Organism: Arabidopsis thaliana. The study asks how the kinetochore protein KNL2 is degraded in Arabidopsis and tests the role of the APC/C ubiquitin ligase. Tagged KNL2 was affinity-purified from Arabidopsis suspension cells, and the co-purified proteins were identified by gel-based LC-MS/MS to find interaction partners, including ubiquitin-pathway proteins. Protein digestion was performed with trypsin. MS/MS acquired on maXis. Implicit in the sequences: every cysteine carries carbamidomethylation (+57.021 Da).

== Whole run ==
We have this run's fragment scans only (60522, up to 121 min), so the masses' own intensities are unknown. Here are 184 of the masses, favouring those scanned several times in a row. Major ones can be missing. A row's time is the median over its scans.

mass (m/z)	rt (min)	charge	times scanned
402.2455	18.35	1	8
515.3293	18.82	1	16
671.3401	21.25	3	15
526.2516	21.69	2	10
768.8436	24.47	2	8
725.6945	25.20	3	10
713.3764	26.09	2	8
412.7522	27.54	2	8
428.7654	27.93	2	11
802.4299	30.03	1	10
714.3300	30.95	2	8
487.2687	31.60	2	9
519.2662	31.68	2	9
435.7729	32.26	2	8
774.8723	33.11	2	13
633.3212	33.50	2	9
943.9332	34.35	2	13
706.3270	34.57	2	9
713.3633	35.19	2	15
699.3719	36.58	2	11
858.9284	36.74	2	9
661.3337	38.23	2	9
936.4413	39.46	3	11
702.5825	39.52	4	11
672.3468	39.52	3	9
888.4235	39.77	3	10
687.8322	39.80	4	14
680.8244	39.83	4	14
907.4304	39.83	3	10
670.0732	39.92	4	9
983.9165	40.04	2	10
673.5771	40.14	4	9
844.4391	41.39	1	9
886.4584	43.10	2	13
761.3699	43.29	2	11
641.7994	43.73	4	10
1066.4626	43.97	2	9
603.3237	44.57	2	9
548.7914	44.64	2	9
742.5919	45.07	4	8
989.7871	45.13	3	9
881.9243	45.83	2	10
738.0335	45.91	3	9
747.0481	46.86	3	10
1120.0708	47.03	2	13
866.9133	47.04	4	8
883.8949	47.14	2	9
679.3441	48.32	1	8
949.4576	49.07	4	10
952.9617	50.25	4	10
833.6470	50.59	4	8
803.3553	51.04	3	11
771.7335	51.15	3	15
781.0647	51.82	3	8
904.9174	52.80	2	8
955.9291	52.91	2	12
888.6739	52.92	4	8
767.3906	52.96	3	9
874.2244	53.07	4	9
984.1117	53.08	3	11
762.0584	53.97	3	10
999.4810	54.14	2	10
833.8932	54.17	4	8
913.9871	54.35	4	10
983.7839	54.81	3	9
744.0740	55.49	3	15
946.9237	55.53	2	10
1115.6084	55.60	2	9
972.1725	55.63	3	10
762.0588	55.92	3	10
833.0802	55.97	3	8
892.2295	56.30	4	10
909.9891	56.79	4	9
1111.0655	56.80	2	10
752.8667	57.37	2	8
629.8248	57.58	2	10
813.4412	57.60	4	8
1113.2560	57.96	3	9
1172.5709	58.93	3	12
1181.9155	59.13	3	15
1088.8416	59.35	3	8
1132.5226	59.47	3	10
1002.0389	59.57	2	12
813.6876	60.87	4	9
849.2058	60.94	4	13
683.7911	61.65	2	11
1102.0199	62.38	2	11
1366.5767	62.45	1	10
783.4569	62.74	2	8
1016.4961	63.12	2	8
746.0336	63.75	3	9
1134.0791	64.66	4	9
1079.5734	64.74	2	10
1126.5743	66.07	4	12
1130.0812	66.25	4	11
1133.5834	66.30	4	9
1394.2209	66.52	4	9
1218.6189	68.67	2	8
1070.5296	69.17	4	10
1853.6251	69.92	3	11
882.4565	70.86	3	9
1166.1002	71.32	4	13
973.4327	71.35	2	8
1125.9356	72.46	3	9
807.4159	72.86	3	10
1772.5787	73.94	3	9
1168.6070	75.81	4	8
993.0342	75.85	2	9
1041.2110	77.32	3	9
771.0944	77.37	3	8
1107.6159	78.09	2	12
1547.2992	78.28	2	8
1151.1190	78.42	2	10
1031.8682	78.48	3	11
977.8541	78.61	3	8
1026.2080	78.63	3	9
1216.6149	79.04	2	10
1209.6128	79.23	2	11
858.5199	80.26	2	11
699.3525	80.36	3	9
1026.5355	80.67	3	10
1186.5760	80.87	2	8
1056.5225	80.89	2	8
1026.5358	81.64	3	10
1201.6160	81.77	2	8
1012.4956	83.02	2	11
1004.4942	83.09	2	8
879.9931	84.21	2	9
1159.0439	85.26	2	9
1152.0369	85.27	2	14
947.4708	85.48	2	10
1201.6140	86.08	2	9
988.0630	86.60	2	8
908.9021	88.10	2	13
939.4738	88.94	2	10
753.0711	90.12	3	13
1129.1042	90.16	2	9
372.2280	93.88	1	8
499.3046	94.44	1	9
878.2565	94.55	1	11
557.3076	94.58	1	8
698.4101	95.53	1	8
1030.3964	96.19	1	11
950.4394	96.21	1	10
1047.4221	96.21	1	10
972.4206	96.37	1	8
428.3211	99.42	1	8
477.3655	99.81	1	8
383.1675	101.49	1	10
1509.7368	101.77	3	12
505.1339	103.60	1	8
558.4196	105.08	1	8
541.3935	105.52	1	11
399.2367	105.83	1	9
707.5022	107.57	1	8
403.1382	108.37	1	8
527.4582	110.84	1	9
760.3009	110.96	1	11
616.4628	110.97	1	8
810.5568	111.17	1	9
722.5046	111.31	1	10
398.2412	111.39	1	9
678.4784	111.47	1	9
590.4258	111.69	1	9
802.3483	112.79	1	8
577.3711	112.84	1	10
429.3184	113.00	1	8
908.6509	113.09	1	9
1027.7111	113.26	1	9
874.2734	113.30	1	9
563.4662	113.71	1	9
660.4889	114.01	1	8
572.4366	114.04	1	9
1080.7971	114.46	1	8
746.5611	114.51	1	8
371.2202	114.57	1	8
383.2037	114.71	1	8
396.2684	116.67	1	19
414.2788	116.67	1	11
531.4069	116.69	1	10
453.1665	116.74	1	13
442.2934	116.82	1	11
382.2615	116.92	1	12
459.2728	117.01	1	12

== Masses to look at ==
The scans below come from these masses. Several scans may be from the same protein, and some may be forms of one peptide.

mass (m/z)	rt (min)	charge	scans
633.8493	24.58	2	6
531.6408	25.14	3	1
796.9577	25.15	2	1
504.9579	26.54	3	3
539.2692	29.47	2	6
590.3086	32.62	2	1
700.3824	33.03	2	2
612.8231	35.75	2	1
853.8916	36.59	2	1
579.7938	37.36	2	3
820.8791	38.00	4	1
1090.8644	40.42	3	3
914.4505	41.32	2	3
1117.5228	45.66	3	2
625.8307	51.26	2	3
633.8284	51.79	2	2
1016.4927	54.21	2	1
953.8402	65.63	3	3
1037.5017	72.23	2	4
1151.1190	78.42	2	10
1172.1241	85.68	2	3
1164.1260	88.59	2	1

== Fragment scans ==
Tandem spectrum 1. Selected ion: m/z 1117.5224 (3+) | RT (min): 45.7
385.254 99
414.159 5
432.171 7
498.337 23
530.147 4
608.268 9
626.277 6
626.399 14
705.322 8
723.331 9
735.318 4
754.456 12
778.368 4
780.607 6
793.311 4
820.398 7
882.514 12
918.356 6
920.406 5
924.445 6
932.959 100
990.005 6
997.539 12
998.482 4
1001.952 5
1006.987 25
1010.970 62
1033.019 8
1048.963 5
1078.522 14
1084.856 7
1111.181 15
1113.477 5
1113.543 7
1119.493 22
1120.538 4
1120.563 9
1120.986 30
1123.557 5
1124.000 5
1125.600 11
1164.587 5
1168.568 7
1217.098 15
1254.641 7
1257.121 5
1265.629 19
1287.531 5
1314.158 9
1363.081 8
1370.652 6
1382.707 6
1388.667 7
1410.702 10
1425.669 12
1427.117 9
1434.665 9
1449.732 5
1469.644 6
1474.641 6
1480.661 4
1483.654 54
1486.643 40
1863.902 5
Best hit: STSSS[Phospho]PPPPPPSSSLPQQEQEQDQQQLPLR (weak); alternatively S[Phospho]TSSSPPPPPPSSSLPQQEQEQDQQQLPLR (very weak); alternatively STS[Phospho]SSPPPPPPSSSLPQQEQEQDQQQLPLR (very weak); alternatively STSS[Phospho]SPPPPPPSSSLPQQEQEQDQQQLPLR (very weak)
Identified fragments for the first candidate: 385.254 = y3; 498.337 = y4; 626.399 = y5; 754.456 = y6; 882.514 = y7; 997.539 = y8; 1125.600 = y9; 1254.641 = y10; 1382.707 = y11; 820.398 = y13^2+; 932.959 = y15^2+; 1033.019 = y17^2+; 1168.568 = y20^2+; 1217.098 = y21^2+; 1265.629 = y22^2+; 1314.158 = y23^2+; 530.147 = b5; 918.356 = b9; 1486.643 = b15; 924.445 = y15-NH3^2+; 1257.121 = y22-NH3^2+; 432.171 = b5-H3PO4; 626.277 = b7-H3PO4; 723.331 = b8-H3PO4; 1388.667 = b15-H3PO4; 1084.856 = prec-H3PO4^3+

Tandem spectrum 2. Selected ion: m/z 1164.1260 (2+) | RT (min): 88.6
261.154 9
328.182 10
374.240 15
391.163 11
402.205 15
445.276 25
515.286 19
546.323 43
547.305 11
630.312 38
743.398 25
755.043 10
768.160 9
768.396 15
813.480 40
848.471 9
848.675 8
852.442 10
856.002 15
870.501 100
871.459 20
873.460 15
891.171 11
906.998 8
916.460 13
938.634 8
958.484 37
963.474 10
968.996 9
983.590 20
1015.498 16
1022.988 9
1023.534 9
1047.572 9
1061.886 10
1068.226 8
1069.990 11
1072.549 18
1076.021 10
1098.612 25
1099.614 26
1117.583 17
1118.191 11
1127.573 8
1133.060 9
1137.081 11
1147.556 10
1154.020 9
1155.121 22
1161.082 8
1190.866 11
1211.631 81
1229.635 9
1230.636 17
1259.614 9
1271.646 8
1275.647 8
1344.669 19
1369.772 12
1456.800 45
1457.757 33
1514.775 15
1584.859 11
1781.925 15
Best hit: [Delta:H(2)C(2)]-DFLLDLQSGTLDLGPAVTALNK (strong)
Identified fragments: 261.154 = y2; 374.240 = y3; 445.276 = y4; 546.323 = y5; 813.480 = y8; 870.501 = y9; 983.590 = y10; 1098.612 = y11; 1369.772 = y14; 1456.800 = y15; 1584.859 = y16; 906.998 = y18^2+; 402.205 = b3; 515.286 = b4; 630.312 = b5; 743.398 = b6; 871.459 = b7; 958.484 = b8; 1015.498 = b9; 1229.635 = b11; 1344.669 = b12; 1457.757 = b13; 1514.775 = b14; 1781.925 = b17; 1211.631 = b11-H2O; 1155.121 = prec-H2O^2+; 1099.614 = y11 iso1

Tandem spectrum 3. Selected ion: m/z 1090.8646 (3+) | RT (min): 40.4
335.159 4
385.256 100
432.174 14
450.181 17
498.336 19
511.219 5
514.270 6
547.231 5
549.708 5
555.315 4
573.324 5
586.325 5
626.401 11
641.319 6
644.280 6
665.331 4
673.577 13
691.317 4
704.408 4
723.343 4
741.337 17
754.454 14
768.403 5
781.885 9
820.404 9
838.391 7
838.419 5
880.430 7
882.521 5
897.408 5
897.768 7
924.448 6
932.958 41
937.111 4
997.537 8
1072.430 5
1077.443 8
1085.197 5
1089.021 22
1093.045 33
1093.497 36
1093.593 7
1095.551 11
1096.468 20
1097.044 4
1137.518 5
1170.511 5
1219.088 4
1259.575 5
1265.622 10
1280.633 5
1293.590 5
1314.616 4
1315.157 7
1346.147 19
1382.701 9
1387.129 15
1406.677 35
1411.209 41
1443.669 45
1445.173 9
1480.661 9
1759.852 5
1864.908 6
Best hit: STSSSPPPPPPSSSLPQQEQEQDQQQLPLR (very strong)
Identified fragments: 385.256 = y3; 498.336 = y4; 626.401 = y5; 754.454 = y6; 882.521 = y7; 997.537 = y8; 1382.701 = y11; 820.404 = y13^2+; 1864.908 = y15; 932.958 = y15^2+; 1265.622 = y22^2+; 1411.209 = y25^2+; 450.181 = b5; 547.231 = b6; 644.280 = b7; 741.337 = b8; 838.391 = b9; 1293.590 = b14; 1406.677 = b15; 1759.852 = b18; 924.448 = y15-NH3^2+; 432.174 = b5-H2O; 1085.197 = prec-NH3^3+

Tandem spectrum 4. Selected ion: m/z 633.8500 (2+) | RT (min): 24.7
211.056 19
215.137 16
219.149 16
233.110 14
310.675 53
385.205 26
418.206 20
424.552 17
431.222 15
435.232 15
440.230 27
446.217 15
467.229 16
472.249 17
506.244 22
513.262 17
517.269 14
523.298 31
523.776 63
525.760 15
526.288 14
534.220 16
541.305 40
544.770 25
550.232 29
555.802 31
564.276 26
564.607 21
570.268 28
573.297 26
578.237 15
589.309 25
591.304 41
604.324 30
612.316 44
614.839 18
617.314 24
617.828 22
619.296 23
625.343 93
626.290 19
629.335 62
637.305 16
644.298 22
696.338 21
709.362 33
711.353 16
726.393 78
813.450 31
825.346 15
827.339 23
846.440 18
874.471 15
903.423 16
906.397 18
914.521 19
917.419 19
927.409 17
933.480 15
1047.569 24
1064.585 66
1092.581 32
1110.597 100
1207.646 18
Best hit: RPSLSPPPPYR (very strong)
Identified fragments: 435.232 = y3; 629.335 = y5; 726.393 = y6; 1110.597 = y10; 555.802 = y10^2+; 541.305 = b5; 1092.581 = b10; 418.206 = y3-NH3; 612.316 = y5-NH3; 709.362 = y6-NH3; 523.298 = b5-H2O; 310.675 = b6-H2O^2+; 1064.585 = a10; 625.343 = prec-NH3^2+; 385.205 = int. PSLS

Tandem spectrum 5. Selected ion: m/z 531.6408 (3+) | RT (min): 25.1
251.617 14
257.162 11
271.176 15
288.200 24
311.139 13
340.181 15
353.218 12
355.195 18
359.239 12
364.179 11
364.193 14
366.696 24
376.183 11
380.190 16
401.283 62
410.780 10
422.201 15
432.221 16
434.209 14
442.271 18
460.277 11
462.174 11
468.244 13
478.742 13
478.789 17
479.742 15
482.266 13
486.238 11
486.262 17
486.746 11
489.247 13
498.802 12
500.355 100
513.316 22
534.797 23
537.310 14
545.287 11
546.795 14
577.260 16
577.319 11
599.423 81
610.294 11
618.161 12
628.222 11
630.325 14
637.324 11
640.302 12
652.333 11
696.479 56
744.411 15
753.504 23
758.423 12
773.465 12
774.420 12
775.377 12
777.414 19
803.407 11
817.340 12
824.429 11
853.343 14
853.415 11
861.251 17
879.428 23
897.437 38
Best hit: EKLHSGSTGPVVIIR (very strong)
Identified fragments: 288.200 = y2; 401.283 = y3; 500.355 = y4; 599.423 = y5; 696.479 = y6; 753.504 = y7; 652.333 = b6; 897.437 = b9; 271.176 = y2-NH3; 534.797 = y11-NH3^2+; 353.218 = b3-H2O; 577.319 = b5-H2O; 879.428 = b9-H2O; 489.247 = b10-NH3^2+; 355.195 = int. TGPV

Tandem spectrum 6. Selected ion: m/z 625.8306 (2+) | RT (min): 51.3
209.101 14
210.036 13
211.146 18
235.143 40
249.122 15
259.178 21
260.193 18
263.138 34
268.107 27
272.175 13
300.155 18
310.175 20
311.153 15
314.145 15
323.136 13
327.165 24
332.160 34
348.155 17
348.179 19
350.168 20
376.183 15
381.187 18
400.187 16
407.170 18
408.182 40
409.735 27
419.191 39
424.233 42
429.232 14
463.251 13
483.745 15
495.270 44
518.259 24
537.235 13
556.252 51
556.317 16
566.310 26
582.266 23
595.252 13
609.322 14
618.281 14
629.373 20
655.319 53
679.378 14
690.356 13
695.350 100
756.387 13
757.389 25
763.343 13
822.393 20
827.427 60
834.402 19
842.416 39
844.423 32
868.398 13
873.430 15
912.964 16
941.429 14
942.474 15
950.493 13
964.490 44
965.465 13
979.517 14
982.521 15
Best hit: [Delta:H(2)C(2)]-LFHAAEFVYK (strong)
Identified fragments: 310.175 = y2; 556.317 = y4; 756.387 = y6; 827.427 = y7; 964.490 = y8; 424.233 = b3; 495.270 = b4; 566.310 = b5; 695.350 = b6; 348.179 = b6^2+; 842.416 = b7; 259.178 = a2; 348.155 = int. AEF; 376.183 = int. EFV; 419.191 = int. AAEF

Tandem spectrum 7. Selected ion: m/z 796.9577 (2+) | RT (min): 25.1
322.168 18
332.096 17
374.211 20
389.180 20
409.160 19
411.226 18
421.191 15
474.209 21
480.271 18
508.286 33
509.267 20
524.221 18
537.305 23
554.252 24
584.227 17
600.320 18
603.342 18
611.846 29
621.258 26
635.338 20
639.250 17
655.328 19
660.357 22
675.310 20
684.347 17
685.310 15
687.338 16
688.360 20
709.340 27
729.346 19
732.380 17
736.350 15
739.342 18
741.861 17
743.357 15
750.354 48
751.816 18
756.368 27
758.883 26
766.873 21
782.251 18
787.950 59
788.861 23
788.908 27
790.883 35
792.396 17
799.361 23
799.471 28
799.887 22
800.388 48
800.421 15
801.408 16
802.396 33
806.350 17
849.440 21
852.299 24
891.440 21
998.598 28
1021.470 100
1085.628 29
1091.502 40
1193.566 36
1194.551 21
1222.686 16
Best hit: EKLHSGSTGPVVIIR (weak)
Identified fragments: 998.598 = y10; 1085.628 = y11; 1222.686 = y12; 611.846 = y12^2+; 508.286 = b4; 787.950 = prec-H2O^2+

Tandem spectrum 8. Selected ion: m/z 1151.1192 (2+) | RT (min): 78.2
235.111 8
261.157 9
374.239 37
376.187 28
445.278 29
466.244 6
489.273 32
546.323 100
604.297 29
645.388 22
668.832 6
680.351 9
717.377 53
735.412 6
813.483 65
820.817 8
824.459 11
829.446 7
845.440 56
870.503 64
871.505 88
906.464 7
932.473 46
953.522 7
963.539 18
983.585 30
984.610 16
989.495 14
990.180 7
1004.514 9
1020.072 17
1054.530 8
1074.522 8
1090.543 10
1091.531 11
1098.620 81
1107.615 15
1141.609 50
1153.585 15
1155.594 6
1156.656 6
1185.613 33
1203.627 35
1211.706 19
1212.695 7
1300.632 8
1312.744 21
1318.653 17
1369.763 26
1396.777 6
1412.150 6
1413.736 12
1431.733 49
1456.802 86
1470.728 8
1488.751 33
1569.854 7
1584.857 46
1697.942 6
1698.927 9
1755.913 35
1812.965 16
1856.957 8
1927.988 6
Compared with scan 2, the neutral mass is about 26.01 Da lighter. Recurring here: scan 2's y5, y8, y9, y10, y11, y14, y15 and y16. Shifted by that mass: scan 2's b3 to 376.187, b4 to 489.273, b5 to 604.297, b6 to 717.377, b7 to 845.440.
Best hit: DFLLDLQSGTLDLGPAVTALNK (very strong)
Identified fragments: 261.157 = y2; 374.239 = y3; 445.278 = y4; 546.323 = y5; 645.388 = y6; 813.483 = y8; 870.503 = y9; 983.585 = y10; 1098.620 = y11; 1211.706 = y12; 1312.744 = y13; 1369.763 = y14; 1456.802 = y15; 1584.857 = y16; 1697.942 = y17; 1812.965 = y18; 963.539 = y19^2+; 1020.072 = y20^2+; 376.187 = b3; 489.273 = b4; 604.297 = b5; 717.377 = b6; 845.440 = b7; 932.473 = b8; 989.495 = b9; 1090.543 = b10; 1203.627 = b11; 1318.653 = b12; 1431.733 = b13; 1488.751 = b14; 1755.913 = b17; 1856.957 = b18; 1927.988 = b19; 1185.613 = b11-H2O; 1300.632 = b12-H2O; 1413.736 = b13-H2O; 1470.728 = b14-H2O; 235.111 = a2

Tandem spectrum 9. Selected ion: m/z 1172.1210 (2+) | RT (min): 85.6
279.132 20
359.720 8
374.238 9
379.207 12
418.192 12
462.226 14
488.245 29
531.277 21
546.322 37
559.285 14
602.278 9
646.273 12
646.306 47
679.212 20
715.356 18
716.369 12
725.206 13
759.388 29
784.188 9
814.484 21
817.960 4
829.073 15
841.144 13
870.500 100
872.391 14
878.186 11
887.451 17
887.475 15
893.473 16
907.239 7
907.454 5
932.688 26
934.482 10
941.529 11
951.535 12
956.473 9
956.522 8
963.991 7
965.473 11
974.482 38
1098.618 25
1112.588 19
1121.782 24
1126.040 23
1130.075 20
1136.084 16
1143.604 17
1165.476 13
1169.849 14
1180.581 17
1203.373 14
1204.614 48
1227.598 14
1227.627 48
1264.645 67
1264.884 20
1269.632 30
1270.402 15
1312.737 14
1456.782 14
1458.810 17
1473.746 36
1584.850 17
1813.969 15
Relative to scan 8, this peptide measures about 42.00 Da heavier. Shared peaks include scan 8's y3, y5, y9, y11, y13, y15 and y16. Moved by the same mass: scan 8's b3 to 418.192, b4 to 531.277, b5 to 646.306, b6 to 759.388, b7 to 887.451.
Best hit: [Acetyl]-DFLLDLQSGTLDLGPAVTALNK (strong)
Identified fragments: 374.238 = y3; 546.322 = y5; 870.500 = y9; 1098.618 = y11; 1312.737 = y13; 1456.782 = y15; 1584.850 = y16; 418.192 = b3; 531.277 = b4; 646.306 = b5; 759.388 = b6; 887.451 = b7; 974.482 = b8; 1473.746 = b13; 956.473 = b8-H2O; 1227.627 = b11-H2O

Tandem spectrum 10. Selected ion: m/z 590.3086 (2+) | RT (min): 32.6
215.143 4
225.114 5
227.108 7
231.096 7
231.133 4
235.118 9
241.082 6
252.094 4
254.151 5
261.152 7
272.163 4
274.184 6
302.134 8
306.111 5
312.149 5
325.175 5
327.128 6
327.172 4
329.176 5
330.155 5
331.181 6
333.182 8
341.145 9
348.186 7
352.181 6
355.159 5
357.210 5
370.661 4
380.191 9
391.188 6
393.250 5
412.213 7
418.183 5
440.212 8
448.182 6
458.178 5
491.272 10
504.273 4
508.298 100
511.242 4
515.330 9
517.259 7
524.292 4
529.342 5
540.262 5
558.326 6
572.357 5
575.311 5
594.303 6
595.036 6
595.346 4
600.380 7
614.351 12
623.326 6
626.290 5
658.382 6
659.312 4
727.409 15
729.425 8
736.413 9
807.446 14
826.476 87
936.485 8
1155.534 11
Best hit: AATEALDPHVR (very strong)
Identified fragments: 274.184 = y2; 508.298 = y4; 623.326 = y5; 736.413 = y6; 807.446 = y7; 936.485 = y8; 491.272 = y4-NH3; 355.159 = b4-H2O; 302.134 = int. ATE

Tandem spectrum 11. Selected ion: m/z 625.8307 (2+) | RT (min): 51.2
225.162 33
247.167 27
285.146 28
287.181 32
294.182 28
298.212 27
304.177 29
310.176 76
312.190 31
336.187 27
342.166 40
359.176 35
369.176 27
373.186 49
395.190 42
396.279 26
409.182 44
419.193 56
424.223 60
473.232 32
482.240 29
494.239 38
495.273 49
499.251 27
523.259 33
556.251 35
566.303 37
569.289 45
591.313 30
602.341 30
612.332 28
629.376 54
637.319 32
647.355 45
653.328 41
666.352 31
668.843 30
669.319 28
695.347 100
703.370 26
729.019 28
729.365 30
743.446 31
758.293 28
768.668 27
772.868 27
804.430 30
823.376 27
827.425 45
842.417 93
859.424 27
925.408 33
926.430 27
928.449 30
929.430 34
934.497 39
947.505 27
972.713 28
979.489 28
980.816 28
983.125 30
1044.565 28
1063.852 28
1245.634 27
The same neutral mass and time as scan 6, whose b3, b4, b5, b6, b7, y2 and y7 recur. So this is probably the same peptide, although on its own this scan gives no match.
Best hit: unidentified

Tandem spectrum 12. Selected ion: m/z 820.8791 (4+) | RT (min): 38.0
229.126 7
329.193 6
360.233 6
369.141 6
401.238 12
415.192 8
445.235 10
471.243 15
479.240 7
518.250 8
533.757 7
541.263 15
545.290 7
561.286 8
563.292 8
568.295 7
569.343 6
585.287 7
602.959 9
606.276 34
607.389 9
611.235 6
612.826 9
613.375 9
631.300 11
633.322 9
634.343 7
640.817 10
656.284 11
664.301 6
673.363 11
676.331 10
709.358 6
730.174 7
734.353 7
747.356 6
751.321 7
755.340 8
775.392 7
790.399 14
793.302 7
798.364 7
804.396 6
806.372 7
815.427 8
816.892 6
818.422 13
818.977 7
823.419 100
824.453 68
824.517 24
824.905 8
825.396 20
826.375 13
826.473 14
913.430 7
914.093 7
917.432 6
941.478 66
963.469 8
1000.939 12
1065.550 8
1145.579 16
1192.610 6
Best hit: VREELYFQNYM[Oxidation]NDPNAPGGQPATQQSGPR (weak)
Identified fragments: 329.193 = y3; 941.478 = y9; 471.243 = y9^2+; 640.817 = y13^2+; 676.331 = y14^2+; 790.399 = b6; 1000.939 = b16^2+

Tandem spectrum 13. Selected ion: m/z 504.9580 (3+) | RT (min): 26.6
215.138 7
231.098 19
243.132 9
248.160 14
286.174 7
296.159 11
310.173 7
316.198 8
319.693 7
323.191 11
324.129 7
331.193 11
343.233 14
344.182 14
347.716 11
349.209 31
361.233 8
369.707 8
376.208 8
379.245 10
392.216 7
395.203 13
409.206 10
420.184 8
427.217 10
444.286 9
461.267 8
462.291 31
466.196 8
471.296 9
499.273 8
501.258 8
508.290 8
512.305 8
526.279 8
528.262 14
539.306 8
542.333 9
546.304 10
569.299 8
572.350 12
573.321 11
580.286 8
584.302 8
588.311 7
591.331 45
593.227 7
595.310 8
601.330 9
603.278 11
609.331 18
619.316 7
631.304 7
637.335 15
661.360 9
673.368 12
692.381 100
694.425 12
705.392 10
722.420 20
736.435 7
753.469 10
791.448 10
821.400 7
Best hit: LKHTELVTELTTK (very strong)
Identified fragments: 248.160 = y2; 349.209 = y3; 462.291 = y4; 591.331 = y5; 692.381 = y6; 791.448 = y7; 379.245 = b3; 609.331 = b5; 722.420 = b6; 331.193 = y3-H2O; 444.286 = y4-H2O; 573.321 = y5-H2O; 508.290 = y9-H2O^2+; 361.233 = b3-H2O; 705.392 = b6-NH3; 694.425 = a6; 215.138 = int. LT; 231.098 = int. TE; 243.132 = int. EL; 344.182 = int. TEL

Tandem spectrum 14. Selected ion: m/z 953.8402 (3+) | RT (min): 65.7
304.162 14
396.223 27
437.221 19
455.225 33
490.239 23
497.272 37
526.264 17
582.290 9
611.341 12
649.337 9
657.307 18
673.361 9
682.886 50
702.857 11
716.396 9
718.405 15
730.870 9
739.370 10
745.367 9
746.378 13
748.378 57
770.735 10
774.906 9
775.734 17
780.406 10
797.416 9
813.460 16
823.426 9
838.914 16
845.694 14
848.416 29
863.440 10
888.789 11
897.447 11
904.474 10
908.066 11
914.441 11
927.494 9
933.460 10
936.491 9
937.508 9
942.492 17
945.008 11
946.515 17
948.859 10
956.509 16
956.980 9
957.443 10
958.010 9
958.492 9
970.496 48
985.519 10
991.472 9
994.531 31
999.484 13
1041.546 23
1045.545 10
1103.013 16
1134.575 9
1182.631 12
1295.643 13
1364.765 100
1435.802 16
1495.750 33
Best hit: NPAITPQTFPQTQAPIINNPLLWER (very strong)
Identified fragments: 304.162 = y2; 490.239 = y3; 813.460 = y6; 927.494 = y7; 1041.546 = y8; 1364.765 = y11; 682.886 = y11^2+; 1435.802 = y12; 718.405 = y12^2+; 396.223 = b4; 497.272 = b5; 823.426 = b8; 970.496 = b9; 1495.750 = b14; 455.225 = int. PQTQ; 526.264 = int. PQTQA

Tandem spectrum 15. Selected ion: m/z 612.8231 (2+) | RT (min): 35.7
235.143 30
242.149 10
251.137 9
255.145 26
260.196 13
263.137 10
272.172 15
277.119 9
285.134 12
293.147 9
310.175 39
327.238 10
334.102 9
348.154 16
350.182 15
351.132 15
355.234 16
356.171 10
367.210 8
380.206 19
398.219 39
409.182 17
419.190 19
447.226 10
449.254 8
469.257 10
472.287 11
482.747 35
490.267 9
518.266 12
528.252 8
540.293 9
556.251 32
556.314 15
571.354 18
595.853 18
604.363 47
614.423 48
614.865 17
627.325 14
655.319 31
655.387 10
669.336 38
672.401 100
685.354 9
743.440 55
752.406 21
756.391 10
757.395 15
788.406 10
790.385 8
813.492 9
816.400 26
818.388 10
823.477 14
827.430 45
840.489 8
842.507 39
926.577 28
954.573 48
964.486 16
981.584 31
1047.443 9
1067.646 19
Against scan 6, the neutral mass is about 26.02 Da lighter. The peaks in common include that scan's y2, y4, y6, y7 and y8. Moved by the same mass: scan 6's b3 to 398.219, b4 to 469.257, b5 to 540.293, b6 to 669.336, b7 to 816.400.
Best hit: LFHAAEFVYK (very strong)
Identified fragments: 310.175 = y2; 556.314 = y4; 685.354 = y5; 756.391 = y6; 827.430 = y7; 964.486 = y8; 482.747 = y8^2+; 398.219 = b3; 469.257 = b4; 540.293 = b5; 669.336 = b6; 816.400 = b7; 293.147 = y2-NH3; 380.206 = b3-H2O; 788.406 = a7; 348.154 = int. AEF; 356.171 = int. FHA; 409.182 = int. HAAE; 419.190 = int. AAEF; 447.226 = int. AEFV

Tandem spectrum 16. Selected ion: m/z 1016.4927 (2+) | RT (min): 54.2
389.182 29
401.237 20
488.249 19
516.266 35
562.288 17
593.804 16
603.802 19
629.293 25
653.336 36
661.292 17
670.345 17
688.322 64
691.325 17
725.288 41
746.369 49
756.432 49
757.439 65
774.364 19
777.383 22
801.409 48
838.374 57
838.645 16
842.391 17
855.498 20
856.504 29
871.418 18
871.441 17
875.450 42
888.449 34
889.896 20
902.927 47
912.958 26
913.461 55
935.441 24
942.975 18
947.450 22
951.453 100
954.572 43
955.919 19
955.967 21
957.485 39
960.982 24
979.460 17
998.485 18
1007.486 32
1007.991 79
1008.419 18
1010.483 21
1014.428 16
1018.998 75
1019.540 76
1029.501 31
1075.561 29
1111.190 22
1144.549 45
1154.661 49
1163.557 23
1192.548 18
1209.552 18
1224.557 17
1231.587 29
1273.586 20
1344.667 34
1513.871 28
Best hit: QFIQELEDDILPSEAER (strong)
Identified fragments: 688.322 = y6; 801.409 = y7; 1029.501 = y9; 1144.549 = y10; 1273.586 = y11; 888.449 = b7; 1231.587 = b10; 1344.667 = b11; 629.293 = b5-NH3; 871.418 = b7-NH3; 1007.486 = prec-H2O^2+; 1007.991 = prec-NH3^2+
Probable second peptide in the scan: VITSDPYVTVVVPQATLAR (2+, m/z 1015.07): 401.237 = b4; 516.266 = b5; 756.432 = y7; 875.450 = b8; 954.572 = y9; 1075.561 = b10; 1513.871 = y14

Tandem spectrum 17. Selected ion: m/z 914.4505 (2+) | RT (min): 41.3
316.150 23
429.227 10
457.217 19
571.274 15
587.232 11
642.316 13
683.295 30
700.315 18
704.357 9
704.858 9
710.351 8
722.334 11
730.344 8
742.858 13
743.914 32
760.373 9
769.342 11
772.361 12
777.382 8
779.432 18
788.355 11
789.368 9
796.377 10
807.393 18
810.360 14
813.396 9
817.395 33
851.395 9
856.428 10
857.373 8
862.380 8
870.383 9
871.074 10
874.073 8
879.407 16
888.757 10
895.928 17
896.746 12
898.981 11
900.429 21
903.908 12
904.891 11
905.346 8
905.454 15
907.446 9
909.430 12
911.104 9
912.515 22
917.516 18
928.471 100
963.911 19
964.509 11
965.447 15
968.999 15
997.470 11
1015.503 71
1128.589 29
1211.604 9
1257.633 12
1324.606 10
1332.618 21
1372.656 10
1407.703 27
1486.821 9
Best hit: LLDNDELSPEQVNDVK (strong)
Identified fragments: 928.471 = y8; 1015.503 = y9; 1128.589 = y10; 1257.633 = y11; 1372.656 = y12; 571.274 = b5; 700.315 = b6; 813.396 = b7; 900.429 = b8; 796.377 = b7-NH3; 905.454 = prec-H2O^2+; 683.295 = int. PEQVND

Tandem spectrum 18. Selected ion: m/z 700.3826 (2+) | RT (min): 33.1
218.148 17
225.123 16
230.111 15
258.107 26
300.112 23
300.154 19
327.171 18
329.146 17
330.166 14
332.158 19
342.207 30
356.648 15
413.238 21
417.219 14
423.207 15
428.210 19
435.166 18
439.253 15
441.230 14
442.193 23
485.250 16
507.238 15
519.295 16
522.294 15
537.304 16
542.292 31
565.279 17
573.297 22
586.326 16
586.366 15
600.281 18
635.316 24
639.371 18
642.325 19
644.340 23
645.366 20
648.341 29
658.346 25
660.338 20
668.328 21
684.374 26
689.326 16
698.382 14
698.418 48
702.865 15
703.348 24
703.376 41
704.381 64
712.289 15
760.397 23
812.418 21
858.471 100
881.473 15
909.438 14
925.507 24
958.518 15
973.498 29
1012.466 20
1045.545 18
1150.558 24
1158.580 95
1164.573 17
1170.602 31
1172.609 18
Best hit: LKGQDPLEVMAAK (very strong)
Identified fragments: 218.148 = y2; 519.295 = y5; 648.341 = y6; 858.471 = y8; 973.498 = y9; 1158.580 = y11; 542.292 = b5; 881.473 = b8; 439.253 = int. PLEV

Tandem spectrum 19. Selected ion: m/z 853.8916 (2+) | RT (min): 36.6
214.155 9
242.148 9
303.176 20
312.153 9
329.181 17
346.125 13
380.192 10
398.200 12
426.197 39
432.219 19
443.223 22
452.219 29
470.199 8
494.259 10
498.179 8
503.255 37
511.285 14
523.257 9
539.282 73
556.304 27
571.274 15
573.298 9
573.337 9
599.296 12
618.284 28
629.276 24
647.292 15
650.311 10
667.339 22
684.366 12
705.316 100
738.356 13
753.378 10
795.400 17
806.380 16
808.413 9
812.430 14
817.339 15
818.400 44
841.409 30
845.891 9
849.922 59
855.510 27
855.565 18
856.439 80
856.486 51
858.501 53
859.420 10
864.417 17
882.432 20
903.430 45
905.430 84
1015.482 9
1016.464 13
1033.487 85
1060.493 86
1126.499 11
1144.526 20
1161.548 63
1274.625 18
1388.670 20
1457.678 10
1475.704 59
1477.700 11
Best hit: TEDTSLPDSSAEMVPK (weak)
Identified fragments: 1060.493 = y10; 346.125 = b3; 647.292 = b6; 629.276 = b6-H2O

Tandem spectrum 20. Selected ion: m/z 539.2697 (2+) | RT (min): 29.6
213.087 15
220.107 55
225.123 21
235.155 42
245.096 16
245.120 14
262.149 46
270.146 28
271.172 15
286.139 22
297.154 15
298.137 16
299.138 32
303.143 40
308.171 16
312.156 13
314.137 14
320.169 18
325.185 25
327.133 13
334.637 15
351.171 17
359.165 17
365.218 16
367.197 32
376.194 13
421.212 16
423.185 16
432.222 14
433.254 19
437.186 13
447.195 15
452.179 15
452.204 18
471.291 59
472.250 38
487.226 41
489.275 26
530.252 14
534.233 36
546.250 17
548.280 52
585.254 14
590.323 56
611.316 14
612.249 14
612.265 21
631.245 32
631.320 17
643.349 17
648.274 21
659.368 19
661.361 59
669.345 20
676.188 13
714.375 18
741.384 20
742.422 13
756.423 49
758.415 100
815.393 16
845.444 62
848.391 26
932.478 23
Best hit: [Delta:H(2)C(2)]-VHGLDYYGK (very weak)
Identified fragments: 367.197 = y3; 815.393 = y7; 320.169 = b3; 433.254 = b4; 548.280 = b5; 314.137 = y5-H2O^2+; 235.155 = a2

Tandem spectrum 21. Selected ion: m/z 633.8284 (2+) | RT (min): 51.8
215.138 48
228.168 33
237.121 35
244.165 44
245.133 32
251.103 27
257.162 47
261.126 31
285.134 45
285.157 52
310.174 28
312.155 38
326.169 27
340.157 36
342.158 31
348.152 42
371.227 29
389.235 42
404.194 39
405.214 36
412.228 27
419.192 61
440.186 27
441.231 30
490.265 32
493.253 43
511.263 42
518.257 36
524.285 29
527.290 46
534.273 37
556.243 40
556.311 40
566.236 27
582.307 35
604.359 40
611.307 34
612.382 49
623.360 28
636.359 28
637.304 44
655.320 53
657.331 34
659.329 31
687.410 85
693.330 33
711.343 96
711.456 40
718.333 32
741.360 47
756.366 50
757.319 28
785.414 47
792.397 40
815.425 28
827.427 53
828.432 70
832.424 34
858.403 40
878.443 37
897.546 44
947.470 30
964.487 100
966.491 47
Compared with scan 15, the neutral mass is about 42.01 Da heavier. Recurring here: that scan's y2, y4, y7 and y8. Shifted by that mass: scan 15's b4 to 511.263, b5 to 582.307, b6 to 711.343, b7 to 858.403.
Best hit: [Acetyl]-LFHAAEFVYK (moderate)
Identified fragments: 310.174 = y2; 556.311 = y4; 827.427 = y7; 964.487 = y8; 511.263 = b4; 582.307 = b5; 711.343 = b6; 858.403 = b7; 405.214 = y7-H2O^2+; 947.470 = y8-NH3; 285.157 = b2-H2O; 493.253 = b4-H2O; 693.330 = b6-H2O; 412.228 = a3; 348.152 = int. AEF; 419.192 = int. AAEF

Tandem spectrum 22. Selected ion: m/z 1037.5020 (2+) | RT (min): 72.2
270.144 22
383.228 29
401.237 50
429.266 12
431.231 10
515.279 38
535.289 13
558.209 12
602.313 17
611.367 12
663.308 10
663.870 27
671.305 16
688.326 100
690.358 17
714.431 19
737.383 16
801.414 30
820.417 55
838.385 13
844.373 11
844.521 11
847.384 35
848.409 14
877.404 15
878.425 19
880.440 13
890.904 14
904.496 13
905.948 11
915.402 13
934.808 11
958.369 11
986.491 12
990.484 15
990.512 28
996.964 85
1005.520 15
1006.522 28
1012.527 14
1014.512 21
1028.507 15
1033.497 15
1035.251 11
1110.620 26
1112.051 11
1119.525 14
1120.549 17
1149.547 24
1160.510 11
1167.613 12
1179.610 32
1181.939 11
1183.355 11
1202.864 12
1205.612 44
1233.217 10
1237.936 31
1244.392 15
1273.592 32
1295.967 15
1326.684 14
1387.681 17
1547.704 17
Best hit: no confident match

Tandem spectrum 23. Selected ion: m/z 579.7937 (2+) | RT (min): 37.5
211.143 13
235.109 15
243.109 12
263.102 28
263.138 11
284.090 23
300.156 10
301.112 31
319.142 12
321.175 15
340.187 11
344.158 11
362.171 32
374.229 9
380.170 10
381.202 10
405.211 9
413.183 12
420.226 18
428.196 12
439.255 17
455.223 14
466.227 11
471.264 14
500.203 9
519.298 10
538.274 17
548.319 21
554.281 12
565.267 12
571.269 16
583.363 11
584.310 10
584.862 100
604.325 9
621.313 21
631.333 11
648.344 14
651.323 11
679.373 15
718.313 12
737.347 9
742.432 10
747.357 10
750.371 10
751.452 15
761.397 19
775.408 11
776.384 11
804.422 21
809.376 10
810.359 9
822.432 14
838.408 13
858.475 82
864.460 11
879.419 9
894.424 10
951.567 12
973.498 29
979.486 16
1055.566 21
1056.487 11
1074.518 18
Compared with scan 18, this peptide measures about 241.18 Da lighter. Shared peaks include that scan's y5, y6, y8 and y9. Shifted by that mass: that scan's b5 to 301.112 (b3 here).
Best hit: GQDPLEVMAAK (very strong)
Identified fragments: 420.226 = y4; 519.298 = y5; 648.344 = y6; 858.475 = y8; 973.498 = y9; 301.112 = b3; 284.090 = b3-NH3

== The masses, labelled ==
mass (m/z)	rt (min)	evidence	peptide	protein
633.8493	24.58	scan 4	RPSLSPPPPYR	SE
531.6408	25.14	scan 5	EKLHSGSTGPVVIIR	SE
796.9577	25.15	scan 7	EKLHSGSTGPVVIIR (uncertain)	SE, if the peptide is right
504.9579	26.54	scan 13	LKHTELVTELTTK	SE
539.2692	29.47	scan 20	[Delta:H(2)C(2)]-VHGLDYYGK (only a guess)	SE, if the peptide is right
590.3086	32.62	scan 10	AATEALDPHVR	SE
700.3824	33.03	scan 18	LKGQDPLEVMAAK	SE
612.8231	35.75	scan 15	LFHAAEFVYK	SE
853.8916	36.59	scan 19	TEDTSLPDSSAEMVPK (uncertain)	Similarity to transcription regulator (Q9FK48), if the peptide is right
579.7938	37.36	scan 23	GQDPLEVMAAK	SE
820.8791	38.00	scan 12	VREELYFQNYM[Oxidation]NDPNAPGGQPATQQSGPR (uncertain)	SE, if the peptide is right
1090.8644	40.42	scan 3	STSSSPPPPPPSSSLPQQEQEQDQQQLPLR	SE
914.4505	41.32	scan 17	LLDNDELSPEQVNDVK	Similarity to transcription regulator (Q9FK48)
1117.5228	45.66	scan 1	STSSS[Phospho]PPPPPPSSSLPQQEQEQDQQQLPLR (site uncertain)	SE
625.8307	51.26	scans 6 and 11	[Delta:H(2)C(2)]-LFHAAEFVYK	SE
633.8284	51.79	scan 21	[Acetyl]-LFHAAEFVYK (uncertain)	SE, if the peptide is right
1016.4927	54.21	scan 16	QFIQELEDDILPSEAER	SE
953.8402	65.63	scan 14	NPAITPQTFPQTQAPIINNPLLWER	Similarity to transcription regulator (Q9FK48)
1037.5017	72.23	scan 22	unknown	-
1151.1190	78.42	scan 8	DFLLDLQSGTLDLGPAVTALNK	SE
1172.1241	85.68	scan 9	[Acetyl]-DFLLDLQSGTLDLGPAVTALNK	SE
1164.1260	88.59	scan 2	[Delta:H(2)C(2)]-DFLLDLQSGTLDLGPAVTALNK	SE

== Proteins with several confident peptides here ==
- Scans 1, 2, 3, 4, 5, 6, 8, 9, 10, 13, 15, 16, 18 and 23: 10 peptides of Serrate RNA effector molecule (SE, Q9ZVD0). These scans cover residues 20-49, 88-98, 200-216, 269-290, 375-389, 459-471, 477-487, 508-517 and 521-533 of its 720 residues. Scans 7, 12, 20 and 21 may belong here too.
- Scans 14 and 17: 2 peptides of Similarity to transcription regulator (Q9FK48). These scans cover residues 191-206 and 763-787 of its 889 residues. Scan 19 may belong here too.